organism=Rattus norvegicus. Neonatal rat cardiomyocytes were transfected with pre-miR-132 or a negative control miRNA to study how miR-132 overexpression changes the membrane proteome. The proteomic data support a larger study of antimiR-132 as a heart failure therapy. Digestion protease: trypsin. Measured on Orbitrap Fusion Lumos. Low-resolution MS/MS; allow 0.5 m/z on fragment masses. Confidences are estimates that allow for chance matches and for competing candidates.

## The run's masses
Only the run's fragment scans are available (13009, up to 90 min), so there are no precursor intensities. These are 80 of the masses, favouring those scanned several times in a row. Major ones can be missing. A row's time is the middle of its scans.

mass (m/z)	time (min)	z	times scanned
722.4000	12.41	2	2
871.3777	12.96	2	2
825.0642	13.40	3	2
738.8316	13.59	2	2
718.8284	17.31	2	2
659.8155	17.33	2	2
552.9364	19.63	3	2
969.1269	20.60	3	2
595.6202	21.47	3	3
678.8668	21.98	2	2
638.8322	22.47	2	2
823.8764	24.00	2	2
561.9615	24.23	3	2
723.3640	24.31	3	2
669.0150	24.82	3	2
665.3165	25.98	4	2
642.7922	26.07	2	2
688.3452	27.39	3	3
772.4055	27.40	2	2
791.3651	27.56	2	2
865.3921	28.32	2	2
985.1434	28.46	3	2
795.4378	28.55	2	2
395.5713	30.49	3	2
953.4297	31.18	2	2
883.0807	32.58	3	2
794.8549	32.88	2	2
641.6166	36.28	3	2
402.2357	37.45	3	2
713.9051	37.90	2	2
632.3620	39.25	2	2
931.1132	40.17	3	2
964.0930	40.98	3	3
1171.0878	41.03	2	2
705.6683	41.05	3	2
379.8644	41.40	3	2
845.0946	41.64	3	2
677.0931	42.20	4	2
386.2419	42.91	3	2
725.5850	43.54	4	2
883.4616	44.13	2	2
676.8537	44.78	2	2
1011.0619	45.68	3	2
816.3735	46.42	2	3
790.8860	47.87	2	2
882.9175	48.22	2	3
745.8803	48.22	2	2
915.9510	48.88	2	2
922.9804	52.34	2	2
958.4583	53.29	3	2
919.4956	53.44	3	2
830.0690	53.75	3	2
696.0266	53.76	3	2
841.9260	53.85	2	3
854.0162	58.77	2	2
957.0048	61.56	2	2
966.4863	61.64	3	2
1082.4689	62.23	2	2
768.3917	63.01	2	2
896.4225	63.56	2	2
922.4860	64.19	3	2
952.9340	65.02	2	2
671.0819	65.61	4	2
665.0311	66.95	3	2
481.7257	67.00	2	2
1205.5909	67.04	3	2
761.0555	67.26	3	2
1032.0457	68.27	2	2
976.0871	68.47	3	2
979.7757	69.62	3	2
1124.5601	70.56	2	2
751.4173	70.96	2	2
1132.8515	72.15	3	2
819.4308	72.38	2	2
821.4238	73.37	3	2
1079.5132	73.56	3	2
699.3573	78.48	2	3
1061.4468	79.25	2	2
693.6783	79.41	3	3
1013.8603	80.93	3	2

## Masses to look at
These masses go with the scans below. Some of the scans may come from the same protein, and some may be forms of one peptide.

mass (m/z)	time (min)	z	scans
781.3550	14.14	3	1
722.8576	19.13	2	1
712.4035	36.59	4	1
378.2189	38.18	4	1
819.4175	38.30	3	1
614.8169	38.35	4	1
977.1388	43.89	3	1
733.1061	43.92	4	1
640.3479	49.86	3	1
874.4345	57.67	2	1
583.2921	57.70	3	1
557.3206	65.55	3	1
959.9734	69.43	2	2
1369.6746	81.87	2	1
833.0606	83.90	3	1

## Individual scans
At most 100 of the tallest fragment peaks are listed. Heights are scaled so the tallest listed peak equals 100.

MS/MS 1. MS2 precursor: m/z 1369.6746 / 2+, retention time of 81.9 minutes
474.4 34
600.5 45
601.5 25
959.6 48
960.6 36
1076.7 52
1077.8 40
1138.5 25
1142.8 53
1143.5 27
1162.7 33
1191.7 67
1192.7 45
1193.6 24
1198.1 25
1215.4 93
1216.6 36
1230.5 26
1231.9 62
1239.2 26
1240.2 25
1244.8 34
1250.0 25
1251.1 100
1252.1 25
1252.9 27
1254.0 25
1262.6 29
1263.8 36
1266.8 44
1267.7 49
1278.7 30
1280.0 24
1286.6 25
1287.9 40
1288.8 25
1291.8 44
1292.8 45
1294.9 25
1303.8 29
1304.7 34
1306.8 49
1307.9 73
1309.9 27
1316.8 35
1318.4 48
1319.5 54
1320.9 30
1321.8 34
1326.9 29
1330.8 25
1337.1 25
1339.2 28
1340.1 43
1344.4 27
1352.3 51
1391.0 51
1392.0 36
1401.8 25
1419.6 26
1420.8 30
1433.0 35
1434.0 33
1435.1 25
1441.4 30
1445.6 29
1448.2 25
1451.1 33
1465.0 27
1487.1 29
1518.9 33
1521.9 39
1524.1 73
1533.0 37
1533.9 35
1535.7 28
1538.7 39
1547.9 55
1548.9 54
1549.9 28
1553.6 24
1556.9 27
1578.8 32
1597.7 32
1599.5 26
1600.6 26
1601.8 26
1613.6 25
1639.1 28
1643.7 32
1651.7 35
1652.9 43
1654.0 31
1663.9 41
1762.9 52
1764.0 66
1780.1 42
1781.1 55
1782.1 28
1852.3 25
Peaks accounted for: 1191.7 y10 | 1547.9 b13 | 1781.1 y15 isotope | 1548.9 b13 isotope | 1076.7 y9 | 1306.8 y11 | 959.6 b8 | 600.5 b5 | 1192.7 y10 isotope | 1780.1 y15 | 1077.8 y9 isotope | 960.6 b8 isotope | 1433.0 b12 | 474.4 y4 | 1434.0 b12 isotope | 1401.8 y12-H2O
Proposed sequence: IKNMIPFDQMTIDDLNEVFPETK, probability 90%
Protein: ATP synthase peripheral stalk subunit d, mitochondrial (Atp5pd, P31399)

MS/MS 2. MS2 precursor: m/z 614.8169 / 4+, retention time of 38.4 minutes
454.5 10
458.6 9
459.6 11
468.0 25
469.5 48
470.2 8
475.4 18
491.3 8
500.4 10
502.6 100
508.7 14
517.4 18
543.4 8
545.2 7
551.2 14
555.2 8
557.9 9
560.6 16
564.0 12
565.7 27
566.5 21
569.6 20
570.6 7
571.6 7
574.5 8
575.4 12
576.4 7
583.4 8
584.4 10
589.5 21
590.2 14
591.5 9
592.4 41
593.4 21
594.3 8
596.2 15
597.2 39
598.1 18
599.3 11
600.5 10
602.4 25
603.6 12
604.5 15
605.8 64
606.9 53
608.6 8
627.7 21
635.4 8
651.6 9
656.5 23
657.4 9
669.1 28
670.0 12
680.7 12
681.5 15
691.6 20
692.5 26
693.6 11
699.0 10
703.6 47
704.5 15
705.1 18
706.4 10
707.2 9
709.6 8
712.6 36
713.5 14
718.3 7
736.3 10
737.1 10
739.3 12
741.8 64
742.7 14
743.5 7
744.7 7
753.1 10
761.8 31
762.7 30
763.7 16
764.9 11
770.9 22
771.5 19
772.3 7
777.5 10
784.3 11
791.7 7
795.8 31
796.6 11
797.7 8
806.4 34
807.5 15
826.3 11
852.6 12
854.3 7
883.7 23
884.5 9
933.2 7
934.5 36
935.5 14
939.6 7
Peaks accounted for: 741.8 b20+++ | 703.6 b13-H2O++ | 592.4 y5 | 712.6 b13++ | 934.5 y8 | 806.4 y7 | 761.8 b14++ | 669.1 b12++ | 883.7 b16++ | 593.4 y5 isotope | 807.5 y7 isotope | 681.5 y12++ | 935.5 y8 isotope | 491.3 y4 | 933.2 b17++
Proposed sequence: KGNKEPNPMVQLSVQDVTQESK, probability 99%
Protein: Extended synaptotagmin-1 (Esyt1, Q9Z1X1)

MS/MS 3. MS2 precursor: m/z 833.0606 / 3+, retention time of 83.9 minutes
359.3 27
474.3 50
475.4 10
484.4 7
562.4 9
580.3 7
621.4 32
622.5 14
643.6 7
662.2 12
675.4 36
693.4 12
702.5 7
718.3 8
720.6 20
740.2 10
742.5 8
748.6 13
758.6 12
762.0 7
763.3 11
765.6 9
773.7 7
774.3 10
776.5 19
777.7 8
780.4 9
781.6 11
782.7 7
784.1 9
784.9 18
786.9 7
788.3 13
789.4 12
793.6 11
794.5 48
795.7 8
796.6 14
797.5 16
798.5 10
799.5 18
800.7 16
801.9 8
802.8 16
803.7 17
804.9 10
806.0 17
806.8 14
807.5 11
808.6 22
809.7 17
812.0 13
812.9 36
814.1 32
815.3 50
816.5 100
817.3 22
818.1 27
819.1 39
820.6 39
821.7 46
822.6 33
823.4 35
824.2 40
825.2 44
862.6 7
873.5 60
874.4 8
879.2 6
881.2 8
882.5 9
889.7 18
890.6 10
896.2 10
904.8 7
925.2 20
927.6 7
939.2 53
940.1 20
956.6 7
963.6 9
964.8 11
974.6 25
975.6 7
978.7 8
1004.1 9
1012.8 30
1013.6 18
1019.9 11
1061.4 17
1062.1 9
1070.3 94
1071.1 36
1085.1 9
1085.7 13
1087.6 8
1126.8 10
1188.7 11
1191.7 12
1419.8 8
Relative to scan 1, this peptide measures about 241.17 Da lighter. Recurring here: scan 1's y4. Shifted by that mass: that scan's b5 to 359.3 (b3 here), b8 to 718.3 (b6 here).
Peaks accounted for: 1070.3 y18++ | 939.2 b16++ | 474.3 y4 | 825.2 b14++ | 621.4 y5 | 1012.8 b17++ or y17-H2O++ | 359.3 b3 | 720.6 y6 | 889.7 b15++ | 622.5 y5 isotope | 1191.7 y10 or b10 | 1126.8 y19++ | 475.4 y4 isotope | 963.6 y8 | 718.3 b6 | 1419.8 y12
Proposed sequence: NMIPFDQMTIDDLNEVFPETK, probability 90%
Protein: ATP synthase peripheral stalk subunit d, mitochondrial (Atp5pd, P31399)

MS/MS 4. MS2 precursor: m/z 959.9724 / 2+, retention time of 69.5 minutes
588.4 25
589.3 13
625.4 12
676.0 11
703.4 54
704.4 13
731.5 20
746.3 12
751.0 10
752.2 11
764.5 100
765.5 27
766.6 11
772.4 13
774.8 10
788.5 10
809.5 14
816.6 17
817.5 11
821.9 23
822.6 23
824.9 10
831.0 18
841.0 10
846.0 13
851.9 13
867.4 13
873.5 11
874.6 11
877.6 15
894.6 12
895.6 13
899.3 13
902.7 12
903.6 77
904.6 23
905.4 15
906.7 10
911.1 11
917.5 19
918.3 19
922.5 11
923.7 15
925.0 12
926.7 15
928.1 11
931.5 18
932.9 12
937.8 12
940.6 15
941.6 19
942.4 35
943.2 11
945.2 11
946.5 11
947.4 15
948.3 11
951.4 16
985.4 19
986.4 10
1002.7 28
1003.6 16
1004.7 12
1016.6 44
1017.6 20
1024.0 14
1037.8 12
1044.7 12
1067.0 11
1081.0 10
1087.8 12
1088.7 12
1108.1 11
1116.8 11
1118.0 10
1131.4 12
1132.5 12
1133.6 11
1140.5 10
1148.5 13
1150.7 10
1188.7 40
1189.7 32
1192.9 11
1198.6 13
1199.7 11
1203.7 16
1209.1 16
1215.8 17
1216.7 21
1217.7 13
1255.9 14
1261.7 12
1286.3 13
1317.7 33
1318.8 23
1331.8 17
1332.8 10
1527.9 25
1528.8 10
Peaks accounted for: 764.5 y14++ | 903.6 y8 | 703.4 y6 | 1016.6 b9 | 1188.7 y11 | 1317.7 y12 | 1189.7 y11 isotope | 1002.7 y9 | 1527.9 y14 | 588.4 y5 | 1318.8 y12 isotope | 904.6 y8 isotope | 1216.7 b11 | 731.5 b6 | 1017.6 b9 isotope | 917.5 b8 | 1331.8 b12 | 816.6 y7 | 1003.6 y9 isotope | 704.4 y6 isotope | 1217.7 b11 isotope | 817.5 y7 isotope | 1528.8 y14 isotope | 1332.8 b12 isotope | 788.5 b7
Proposed sequence: LYDPIEGEVSIDGQDIR, probability 99%
Protein: ATP-dependent translocase ABCB1 (Abcb1, P43245)

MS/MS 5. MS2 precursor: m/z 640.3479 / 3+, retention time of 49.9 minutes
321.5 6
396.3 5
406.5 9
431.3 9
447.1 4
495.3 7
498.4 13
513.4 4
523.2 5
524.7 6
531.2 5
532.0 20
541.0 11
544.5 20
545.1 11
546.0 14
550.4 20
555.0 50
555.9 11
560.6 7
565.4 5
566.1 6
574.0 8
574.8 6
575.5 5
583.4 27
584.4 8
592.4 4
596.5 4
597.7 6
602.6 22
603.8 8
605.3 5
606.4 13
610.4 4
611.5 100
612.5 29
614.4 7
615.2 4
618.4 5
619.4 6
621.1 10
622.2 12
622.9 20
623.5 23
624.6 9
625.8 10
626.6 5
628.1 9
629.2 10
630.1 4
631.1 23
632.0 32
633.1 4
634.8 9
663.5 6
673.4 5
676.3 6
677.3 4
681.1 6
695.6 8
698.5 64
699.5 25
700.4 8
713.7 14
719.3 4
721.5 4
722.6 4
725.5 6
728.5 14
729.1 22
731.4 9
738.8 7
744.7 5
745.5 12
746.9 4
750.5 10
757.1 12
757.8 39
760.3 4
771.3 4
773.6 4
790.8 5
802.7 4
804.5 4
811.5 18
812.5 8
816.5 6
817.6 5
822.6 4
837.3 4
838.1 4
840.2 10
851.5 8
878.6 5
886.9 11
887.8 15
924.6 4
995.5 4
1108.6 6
Peaks accounted for: 611.5 b12++ or b6 | 698.5 y7 | 555.0 b11++ | 583.4 a6 | 699.5 y7 isotope | 623.5 y6-H2O | 631.1 b13-H2O++ | 544.5 y5 | 811.5 y8 | 546.0 b11-H2O++ | 606.4 y12++ | 498.4 b10++ or y10++ | 406.5 y8++ | 624.6 y6-H2O isotope | 634.8 p-H2O+++ | 431.3 y4 | 812.5 y8 isotope | 1108.6 b11 | 995.5 b10
Proposed sequence: LTHGDSPSEALIGPLGQVK, probability 99%
Protein: Extended synaptotagmin-1 (Esyt1, Q9Z1X1)

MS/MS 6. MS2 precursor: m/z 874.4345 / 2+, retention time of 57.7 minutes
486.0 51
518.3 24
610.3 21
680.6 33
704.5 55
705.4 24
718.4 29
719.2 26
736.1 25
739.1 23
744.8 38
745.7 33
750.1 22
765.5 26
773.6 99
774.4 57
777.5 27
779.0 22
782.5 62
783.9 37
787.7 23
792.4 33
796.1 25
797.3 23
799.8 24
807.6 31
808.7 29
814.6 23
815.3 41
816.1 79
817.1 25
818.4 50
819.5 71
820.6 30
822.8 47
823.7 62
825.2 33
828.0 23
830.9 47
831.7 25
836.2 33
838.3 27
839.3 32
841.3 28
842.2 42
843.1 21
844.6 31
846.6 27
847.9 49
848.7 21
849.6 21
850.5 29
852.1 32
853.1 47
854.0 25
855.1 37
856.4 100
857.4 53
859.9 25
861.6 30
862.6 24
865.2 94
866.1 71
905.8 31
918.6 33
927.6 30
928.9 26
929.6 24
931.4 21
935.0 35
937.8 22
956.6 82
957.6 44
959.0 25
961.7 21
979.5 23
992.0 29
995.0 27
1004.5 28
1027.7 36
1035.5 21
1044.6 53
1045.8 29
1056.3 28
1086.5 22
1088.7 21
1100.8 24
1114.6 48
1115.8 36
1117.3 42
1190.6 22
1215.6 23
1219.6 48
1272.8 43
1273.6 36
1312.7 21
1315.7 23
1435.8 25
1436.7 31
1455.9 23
Peaks accounted for: 956.6 y7 | 819.5 y6 | 782.5 y13++ | 704.5 y5 | 1044.6 b10 | 1114.6 y9 | 957.6 y7 isotope | 1272.8 y11 | 1273.6 y11 isotope | 1027.7 y8 | 1115.8 y9 isotope | 792.4 b8 | 839.3 y14++ | 820.6 y6 isotope | 1045.8 b10 isotope | 718.4 y12++ | 1435.8 y12 | 518.3 y4 | 705.4 y5 isotope | 929.6 b9 | 1215.6 y10
Proposed sequence: AIQYGTSAHDWMLRV, probability 99%
Protein: Branched-chain-amino-acid aminotransferase, mitochondrial (Bcat2, O35854)

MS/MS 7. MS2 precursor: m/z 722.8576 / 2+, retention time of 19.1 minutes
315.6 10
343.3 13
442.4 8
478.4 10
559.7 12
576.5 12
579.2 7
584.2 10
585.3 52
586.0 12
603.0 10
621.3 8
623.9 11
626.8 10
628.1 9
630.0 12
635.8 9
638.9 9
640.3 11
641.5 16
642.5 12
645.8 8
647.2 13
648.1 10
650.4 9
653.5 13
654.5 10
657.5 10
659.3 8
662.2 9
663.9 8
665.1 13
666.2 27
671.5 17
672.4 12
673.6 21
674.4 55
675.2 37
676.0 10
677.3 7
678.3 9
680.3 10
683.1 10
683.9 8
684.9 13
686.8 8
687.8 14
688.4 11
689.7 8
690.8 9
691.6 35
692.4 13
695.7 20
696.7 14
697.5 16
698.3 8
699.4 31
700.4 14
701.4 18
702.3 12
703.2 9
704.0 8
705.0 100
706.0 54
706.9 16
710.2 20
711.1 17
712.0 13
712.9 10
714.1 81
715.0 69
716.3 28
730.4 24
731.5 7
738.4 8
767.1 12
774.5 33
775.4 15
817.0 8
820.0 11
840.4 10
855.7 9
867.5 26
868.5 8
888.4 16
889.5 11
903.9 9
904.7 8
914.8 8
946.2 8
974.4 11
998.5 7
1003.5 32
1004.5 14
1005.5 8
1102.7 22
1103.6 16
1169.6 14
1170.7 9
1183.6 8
Peaks accounted for: 714.1 p-H2O++ | 774.5 y7 | 1003.5 y9 | 1102.7 y10 | 671.5 b7 | 888.4 y8 | 1103.6 y10 isotope | 775.4 y7 isotope | 1004.5 y9 isotope | 343.3 b4 | 653.5 b7-H2O | 630.0 y12++ | 889.5 y8 isotope | 478.4 y4 | 1183.6 b12 | 442.4 b5 | 659.3 y6-H2O | 677.3 y6
Proposed sequence: VSGVVDNPAQESSR, probability 99%
Protein: MICAL-like protein 2 (Micall2, D3ZEN0)

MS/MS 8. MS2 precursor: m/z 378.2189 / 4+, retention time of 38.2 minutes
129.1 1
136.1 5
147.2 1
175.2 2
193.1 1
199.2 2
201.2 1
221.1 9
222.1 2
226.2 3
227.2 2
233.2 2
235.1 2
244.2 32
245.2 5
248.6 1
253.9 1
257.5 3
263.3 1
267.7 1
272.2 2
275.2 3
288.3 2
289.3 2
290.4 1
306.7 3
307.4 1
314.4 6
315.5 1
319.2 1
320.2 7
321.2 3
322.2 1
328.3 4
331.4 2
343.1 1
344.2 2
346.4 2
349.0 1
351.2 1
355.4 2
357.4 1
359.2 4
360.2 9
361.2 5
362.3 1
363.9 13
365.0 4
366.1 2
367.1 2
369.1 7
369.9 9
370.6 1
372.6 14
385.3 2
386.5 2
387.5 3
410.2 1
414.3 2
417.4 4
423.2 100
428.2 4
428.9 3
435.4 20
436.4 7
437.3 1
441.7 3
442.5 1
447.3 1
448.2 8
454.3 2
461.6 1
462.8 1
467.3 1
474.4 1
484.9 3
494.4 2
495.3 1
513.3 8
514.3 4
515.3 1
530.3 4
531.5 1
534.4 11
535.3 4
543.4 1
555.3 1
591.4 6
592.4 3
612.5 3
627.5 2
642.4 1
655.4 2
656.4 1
Peaks accounted for: 363.9 b6++ | 369.9 y11-H2O+++ or y11-NH3+++ | 288.3 y2
Proposed sequence: QAWKLVSGPGTPLR, probability 90%
Protein: Kinesin family member 26A (Kif26a, D3ZUT0)

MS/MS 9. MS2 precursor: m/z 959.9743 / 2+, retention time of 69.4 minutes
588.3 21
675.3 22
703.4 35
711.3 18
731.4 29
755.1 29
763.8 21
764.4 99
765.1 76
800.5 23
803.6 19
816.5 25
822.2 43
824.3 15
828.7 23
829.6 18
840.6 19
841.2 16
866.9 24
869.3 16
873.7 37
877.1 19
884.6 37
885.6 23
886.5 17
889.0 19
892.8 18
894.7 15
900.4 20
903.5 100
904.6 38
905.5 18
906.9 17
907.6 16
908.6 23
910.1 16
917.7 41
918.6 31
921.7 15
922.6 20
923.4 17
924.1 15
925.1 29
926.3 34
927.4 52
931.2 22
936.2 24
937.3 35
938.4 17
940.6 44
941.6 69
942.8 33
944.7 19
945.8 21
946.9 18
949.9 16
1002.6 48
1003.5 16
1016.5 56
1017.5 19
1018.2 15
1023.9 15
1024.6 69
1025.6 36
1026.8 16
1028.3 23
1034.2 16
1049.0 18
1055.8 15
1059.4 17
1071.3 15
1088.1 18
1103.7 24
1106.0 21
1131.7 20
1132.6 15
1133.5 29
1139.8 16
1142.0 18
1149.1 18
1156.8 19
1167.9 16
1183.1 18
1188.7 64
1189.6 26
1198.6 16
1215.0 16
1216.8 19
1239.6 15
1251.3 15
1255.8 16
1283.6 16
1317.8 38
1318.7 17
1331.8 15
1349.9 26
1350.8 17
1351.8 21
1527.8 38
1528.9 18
Same precursor as scan 4 and at about the same time. Shared peaks include that scan's y6, y7, y8, y9, y11, y12, y14 and y14++.
Peaks accounted for: 903.5 y8 | 764.4 y14++ | 1188.7 y11 | 1016.5 b9 | 1002.6 y9 | 822.2 y15++ | 1317.8 y12 | 1527.8 y14 | 904.6 y8 isotope | 703.4 y6 | 731.4 b6 | 1189.6 y11 isotope | 816.5 y7 | 1103.7 b10 | 588.3 y5 | 1131.7 y10 | 1017.5 b9 isotope | 1528.9 y14 isotope | 1318.7 y12 isotope | 1198.6 b11-H2O | 1003.5 y9 isotope | 1132.6 y10 isotope
Proposed sequence: LYDPIEGEVSIDGQDIR, probability 99%
Protein: ATP-dependent translocase ABCB1 (Abcb1, P43245)

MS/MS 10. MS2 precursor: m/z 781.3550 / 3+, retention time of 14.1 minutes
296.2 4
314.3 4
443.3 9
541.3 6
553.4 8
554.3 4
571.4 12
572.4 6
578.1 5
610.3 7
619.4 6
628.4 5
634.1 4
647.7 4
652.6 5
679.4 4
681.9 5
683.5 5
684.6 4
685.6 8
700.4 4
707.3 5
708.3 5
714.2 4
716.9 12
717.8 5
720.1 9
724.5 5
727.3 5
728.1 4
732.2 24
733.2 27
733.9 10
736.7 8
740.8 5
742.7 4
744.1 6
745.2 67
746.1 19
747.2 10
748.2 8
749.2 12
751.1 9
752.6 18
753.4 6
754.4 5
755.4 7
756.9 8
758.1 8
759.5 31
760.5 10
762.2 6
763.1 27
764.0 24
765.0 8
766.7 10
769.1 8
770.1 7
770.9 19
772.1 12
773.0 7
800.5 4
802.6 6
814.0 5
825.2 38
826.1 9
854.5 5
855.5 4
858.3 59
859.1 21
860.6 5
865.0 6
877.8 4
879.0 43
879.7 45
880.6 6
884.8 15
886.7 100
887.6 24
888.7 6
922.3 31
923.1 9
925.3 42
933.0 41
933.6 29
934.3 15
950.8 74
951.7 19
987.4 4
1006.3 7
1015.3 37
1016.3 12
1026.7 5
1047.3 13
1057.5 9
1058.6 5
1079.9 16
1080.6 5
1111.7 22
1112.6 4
Peaks accounted for: 886.7 y17++ | 950.8 y19++ | 745.2 y14++ | 858.3 y16++ | 933.0 b20-H2O++ | 1015.3 y20++ | 922.3 y18++ | 763.1 y6 | 752.6 y22+++ | 1079.9 y21++ | 571.4 b6 | 443.3 b4 or y3-NH3 | 572.4 b6 isotope | 854.5 b9 | 707.3 b8-H2O
Proposed sequence: SPEEGAGPEPSGQSPATDSTRER, probability 90%
Protein: Extended synaptotagmin-1 (Esyt1, Q9Z1X1)

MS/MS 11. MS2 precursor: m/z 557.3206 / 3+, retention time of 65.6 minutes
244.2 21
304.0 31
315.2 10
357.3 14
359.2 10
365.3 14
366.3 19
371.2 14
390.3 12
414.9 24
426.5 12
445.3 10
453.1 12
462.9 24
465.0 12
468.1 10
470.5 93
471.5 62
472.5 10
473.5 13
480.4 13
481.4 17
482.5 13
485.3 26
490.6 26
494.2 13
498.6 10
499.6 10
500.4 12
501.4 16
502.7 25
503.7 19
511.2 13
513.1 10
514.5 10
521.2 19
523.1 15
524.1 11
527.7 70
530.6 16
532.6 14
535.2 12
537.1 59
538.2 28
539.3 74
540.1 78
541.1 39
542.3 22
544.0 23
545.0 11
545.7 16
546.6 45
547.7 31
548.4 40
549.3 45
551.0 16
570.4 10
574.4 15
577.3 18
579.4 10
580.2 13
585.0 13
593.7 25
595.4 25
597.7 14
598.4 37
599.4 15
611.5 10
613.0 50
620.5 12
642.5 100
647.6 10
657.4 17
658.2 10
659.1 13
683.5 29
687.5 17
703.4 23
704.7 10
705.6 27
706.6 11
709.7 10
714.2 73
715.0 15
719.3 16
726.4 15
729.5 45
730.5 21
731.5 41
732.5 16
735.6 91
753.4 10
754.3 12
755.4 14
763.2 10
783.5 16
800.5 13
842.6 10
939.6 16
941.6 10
Peaks accounted for: 470.5 y8++ | 714.2 b12++ | 537.1 b9++ | 729.5 y6 | 731.5 b6 | 598.4 y5 | 485.3 y4 | 414.9 b7++ | 730.5 y6 isotope | 244.2 y2 | 657.4 b11++ | 939.6 y8 | 732.5 b6 isotope | 599.4 y5 isotope | 357.3 y3 | 842.6 y7 | 941.6 b8
Proposed sequence: GRLFQEPLMLQIPK, probability 99%
Protein: Procathepsin L (Ctsl, P07154)

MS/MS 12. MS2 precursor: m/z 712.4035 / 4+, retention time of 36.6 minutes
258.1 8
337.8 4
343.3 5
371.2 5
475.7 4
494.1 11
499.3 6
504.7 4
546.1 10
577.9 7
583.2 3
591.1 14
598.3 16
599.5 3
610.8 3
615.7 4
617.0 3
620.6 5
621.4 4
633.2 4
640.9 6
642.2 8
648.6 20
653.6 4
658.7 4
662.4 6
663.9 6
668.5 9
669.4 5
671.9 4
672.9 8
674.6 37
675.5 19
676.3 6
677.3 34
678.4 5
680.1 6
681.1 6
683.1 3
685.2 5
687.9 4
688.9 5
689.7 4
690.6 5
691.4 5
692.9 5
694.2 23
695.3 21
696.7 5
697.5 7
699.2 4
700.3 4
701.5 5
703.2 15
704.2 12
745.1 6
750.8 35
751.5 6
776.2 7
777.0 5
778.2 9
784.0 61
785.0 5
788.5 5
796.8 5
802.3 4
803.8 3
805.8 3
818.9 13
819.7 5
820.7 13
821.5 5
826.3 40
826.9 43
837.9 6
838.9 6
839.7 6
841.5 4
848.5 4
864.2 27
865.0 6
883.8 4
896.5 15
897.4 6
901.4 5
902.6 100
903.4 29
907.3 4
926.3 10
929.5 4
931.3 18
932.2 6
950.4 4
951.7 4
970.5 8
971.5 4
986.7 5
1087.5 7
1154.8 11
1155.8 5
Peaks accounted for: 902.6 y24+++ | 784.0 y21+++ | 826.3 y22+++ | 674.6 y6 | 750.8 y20+++ | 864.2 y23+++ | 675.5 y6 isotope | 931.3 b17++ | 598.3 b6 | 818.9 y15++ | 1154.8 y11 | 494.1 y9++ | 926.3 b9 or y25+++ | 546.1 y15+++ | 258.1 b3 | 499.3 b5 | 371.2 b4 | 986.7 y9 | 1155.8 y11 isotope | 599.5 b6 isotope
Proposed sequence: AADLQVQVTREPQKKPAPSQPLLFGK, probability 99%
Protein: Branched-chain-amino-acid aminotransferase, mitochondrial (Bcat2, O35854)

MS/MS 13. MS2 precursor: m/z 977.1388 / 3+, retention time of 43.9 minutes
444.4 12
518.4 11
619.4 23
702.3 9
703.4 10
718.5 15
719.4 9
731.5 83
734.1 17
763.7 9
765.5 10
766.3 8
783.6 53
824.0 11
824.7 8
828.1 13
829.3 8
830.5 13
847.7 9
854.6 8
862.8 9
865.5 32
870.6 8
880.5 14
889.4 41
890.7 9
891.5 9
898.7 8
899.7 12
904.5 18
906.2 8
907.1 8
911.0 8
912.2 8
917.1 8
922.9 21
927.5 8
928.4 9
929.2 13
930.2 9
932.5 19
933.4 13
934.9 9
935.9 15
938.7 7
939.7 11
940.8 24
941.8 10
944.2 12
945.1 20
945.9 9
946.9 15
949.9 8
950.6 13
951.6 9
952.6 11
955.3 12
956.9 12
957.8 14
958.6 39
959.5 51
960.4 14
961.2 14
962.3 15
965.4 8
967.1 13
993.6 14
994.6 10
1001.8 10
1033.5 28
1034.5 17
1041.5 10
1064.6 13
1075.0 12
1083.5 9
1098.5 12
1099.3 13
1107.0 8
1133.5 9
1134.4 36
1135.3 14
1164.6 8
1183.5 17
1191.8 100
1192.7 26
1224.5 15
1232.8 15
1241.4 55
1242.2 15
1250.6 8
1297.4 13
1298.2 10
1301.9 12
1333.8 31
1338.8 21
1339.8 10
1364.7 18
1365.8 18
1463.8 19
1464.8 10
Peaks accounted for: 1191.8 y21++ | 1241.4 y22++ | 783.6 y14++ | 889.4 y24+++ | 1134.4 y20++ | 865.5 y8 | 619.4 y6 | 1338.8 y12 | 1463.8 b13 | 1364.7 b12 | 1365.8 b12 isotope | 734.1 y13++ | 1224.5 y11 | 718.5 y7 | 993.6 y9 | 1064.6 y10 | 518.4 y5 | 994.6 y9 isotope | 1464.8 b13 isotope | 1339.8 y12 isotope | 719.4 y7 isotope | 1107.0 b19++
Proposed sequence: YTALVDAEEKEDVKNC[Carbamidomethyl]AQFVTGSQAR, probability 99%
Protein: ATP synthase peripheral stalk subunit d, mitochondrial (Atp5pd, P31399)

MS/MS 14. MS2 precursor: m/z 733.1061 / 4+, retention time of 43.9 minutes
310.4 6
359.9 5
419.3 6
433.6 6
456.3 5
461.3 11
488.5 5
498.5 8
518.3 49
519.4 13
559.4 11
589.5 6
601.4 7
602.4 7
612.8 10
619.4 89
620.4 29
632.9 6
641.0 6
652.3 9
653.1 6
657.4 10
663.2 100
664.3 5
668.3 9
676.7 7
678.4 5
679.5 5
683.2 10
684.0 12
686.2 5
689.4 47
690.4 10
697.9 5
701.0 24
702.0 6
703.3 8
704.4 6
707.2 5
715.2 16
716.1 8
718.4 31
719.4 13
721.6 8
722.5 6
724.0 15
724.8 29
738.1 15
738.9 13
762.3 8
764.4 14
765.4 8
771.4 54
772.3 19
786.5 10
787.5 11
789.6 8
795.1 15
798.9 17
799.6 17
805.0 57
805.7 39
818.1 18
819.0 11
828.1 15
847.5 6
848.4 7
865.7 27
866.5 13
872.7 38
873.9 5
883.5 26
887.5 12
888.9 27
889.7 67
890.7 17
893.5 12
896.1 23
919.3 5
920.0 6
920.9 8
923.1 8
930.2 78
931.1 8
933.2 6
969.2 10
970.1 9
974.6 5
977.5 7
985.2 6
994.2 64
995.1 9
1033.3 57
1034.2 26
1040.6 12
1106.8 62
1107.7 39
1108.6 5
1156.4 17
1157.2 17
Same neutral mass as scan 13, in a different charge state and at about the same time. The peaks in common include that scan's b19++, y5, y6 and y7.
Peaks accounted for: 663.2 b6 | 619.4 y6 | 1106.8 b19++ | 1033.3 b18++ | 805.0 b21+++ | 771.4 b20+++ | 518.3 y5 | 689.4 b18+++ | 718.4 y7 | 620.4 y6 isotope | 1156.4 b20++ | 795.1 y21+++ | 828.1 y22+++ | 519.4 y5 isotope | 719.4 y7 isotope | 787.5 b14-H2O++ | 461.3 y4 | 969.2 b17++ | 612.8 y11++ | 848.4 y8-NH3 | 601.4 y6-H2O | 847.5 y8-H2O | 664.3 b6 isotope
Proposed sequence: YTALVDAEEKEDVKNC[Carbamidomethyl]AQFVTGSQAR, probability 99%
Protein: ATP synthase peripheral stalk subunit d, mitochondrial (Atp5pd, P31399)

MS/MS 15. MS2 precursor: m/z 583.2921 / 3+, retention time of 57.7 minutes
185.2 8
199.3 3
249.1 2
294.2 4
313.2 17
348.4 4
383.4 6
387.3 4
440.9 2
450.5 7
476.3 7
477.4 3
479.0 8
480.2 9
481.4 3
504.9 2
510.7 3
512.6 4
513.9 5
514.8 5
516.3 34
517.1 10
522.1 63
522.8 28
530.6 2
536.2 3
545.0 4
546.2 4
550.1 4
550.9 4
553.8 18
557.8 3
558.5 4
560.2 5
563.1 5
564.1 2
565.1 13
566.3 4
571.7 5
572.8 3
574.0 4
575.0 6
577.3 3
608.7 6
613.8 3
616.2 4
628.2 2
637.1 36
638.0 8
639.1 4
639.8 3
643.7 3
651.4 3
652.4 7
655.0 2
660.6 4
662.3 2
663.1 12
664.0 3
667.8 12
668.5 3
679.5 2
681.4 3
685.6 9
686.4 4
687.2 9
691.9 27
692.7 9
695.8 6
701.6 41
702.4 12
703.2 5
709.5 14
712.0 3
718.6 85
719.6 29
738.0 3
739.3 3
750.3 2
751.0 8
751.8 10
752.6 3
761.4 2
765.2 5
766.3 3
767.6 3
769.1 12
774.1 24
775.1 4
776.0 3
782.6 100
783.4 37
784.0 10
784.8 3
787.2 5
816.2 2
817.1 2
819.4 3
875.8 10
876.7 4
The same neutral mass as scan 6, in a different charge state and at about the same time. The peaks in common include scan 6's y6, y12++ and y13++.
Peaks accounted for: 782.6 y13++ | 718.6 y12++ | 522.1 y13+++ | 637.1 y11++ | 516.3 b5-NH3 or y13-H2O+++ | 522.8 b10++ | 313.2 b3 | 709.5 y12-H2O++ | 185.2 b2 | 476.3 b4 | 387.3 y3 | 477.4 b4 isotope | 819.4 y6
Proposed sequence: AIQYGTSAHDWMLRV, probability 99%
Protein: Branched-chain-amino-acid aminotransferase, mitochondrial (Bcat2, O35854)

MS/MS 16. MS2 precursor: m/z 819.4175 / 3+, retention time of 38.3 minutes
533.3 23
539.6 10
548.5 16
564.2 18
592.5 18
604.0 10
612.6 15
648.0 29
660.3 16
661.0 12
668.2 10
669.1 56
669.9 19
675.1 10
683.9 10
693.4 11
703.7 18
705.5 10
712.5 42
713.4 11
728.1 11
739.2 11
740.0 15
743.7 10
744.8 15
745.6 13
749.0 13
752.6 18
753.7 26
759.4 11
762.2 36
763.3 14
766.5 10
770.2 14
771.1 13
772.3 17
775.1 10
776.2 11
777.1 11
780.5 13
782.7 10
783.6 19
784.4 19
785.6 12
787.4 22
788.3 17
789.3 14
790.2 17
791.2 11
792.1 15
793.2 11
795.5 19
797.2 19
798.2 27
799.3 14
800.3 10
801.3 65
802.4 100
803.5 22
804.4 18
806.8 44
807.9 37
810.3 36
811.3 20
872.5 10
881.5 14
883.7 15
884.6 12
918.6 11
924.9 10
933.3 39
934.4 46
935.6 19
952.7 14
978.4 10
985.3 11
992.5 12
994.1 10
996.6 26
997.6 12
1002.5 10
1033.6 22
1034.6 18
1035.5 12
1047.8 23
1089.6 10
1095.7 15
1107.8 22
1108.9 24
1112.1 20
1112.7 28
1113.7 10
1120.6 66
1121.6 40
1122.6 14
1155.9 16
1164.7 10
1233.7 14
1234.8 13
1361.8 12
The same neutral mass as scan 2, in a different charge state and at about the same time. Shared peaks include scan 2's b12++, b13++, b14++, b16++, b17++ and y8.
Peaks accounted for: 1120.6 y10 | 669.1 b12++ | 934.4 y8 | 712.5 b13++ | 1121.6 y10 isotope | 933.3 b17++ | 762.2 b14++ | 996.6 b9 | 1047.8 b19++ | 1033.6 y9 | 935.6 y8 isotope | 548.5 b10++ | 612.6 b11++ | 1095.7 b10 | 883.7 b16++ | 1233.7 y11 | 1234.8 y11 isotope | 997.6 b9 isotope | 1361.8 y12 | 1164.7 y21++
Proposed sequence: KGNKEPNPMVQLSVQDVTQESK, probability 99%
Protein: Extended synaptotagmin-1 (Esyt1, Q9Z1X1)

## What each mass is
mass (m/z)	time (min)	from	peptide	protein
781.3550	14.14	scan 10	SPEEGAGPEPSGQSPATDSTRER	Esyt1
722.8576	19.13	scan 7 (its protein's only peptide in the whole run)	VSGVVDNPAQESSR	Micall2 (rests on one peptide)
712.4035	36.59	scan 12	AADLQVQVTREPQKKPAPSQPLLFGK	Bcat2
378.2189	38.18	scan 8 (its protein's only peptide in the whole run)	QAWKLVSGPGTPLR	Kif26a (rests on one peptide)
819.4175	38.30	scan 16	KGNKEPNPMVQLSVQDVTQESK	Esyt1
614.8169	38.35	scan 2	KGNKEPNPMVQLSVQDVTQESK	Esyt1
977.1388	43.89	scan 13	YTALVDAEEKEDVKNC[Carbamidomethyl]AQFVTGSQAR	Atp5pd
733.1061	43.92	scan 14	YTALVDAEEKEDVKNC[Carbamidomethyl]AQFVTGSQAR	Atp5pd
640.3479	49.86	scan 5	LTHGDSPSEALIGPLGQVK	Esyt1
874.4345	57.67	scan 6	AIQYGTSAHDWMLRV	Bcat2
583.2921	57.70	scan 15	AIQYGTSAHDWMLRV	Bcat2
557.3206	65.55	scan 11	GRLFQEPLMLQIPK	Ctsl
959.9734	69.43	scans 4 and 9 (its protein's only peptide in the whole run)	LYDPIEGEVSIDGQDIR	Abcb1 (rests on one peptide)
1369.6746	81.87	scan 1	IKNMIPFDQMTIDDLNEVFPETK	Atp5pd
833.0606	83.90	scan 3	NMIPFDQMTIDDLNEVFPETK	Atp5pd

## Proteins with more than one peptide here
- Scans 1, 3, 13 and 14: 3 peptides of ATP synthase peripheral stalk subunit d, mitochondrial (Atp5pd, P31399). These scans cover residues 86-111 and 122-144 of its 161 residues.
- Scans 2, 5, 10 and 16: 3 peptides of Extended synaptotagmin-1 (Esyt1, Q9Z1X1). These scans cover residues 4-26, 486-507 and 942-960 of its 1088 residues.
- Scans 6, 12 and 15: 2 peptides of Branched-chain-amino-acid aminotransferase, mitochondrial (Bcat2, O35854). These scans cover residues 34-59 and 379-393 of its 393 residues.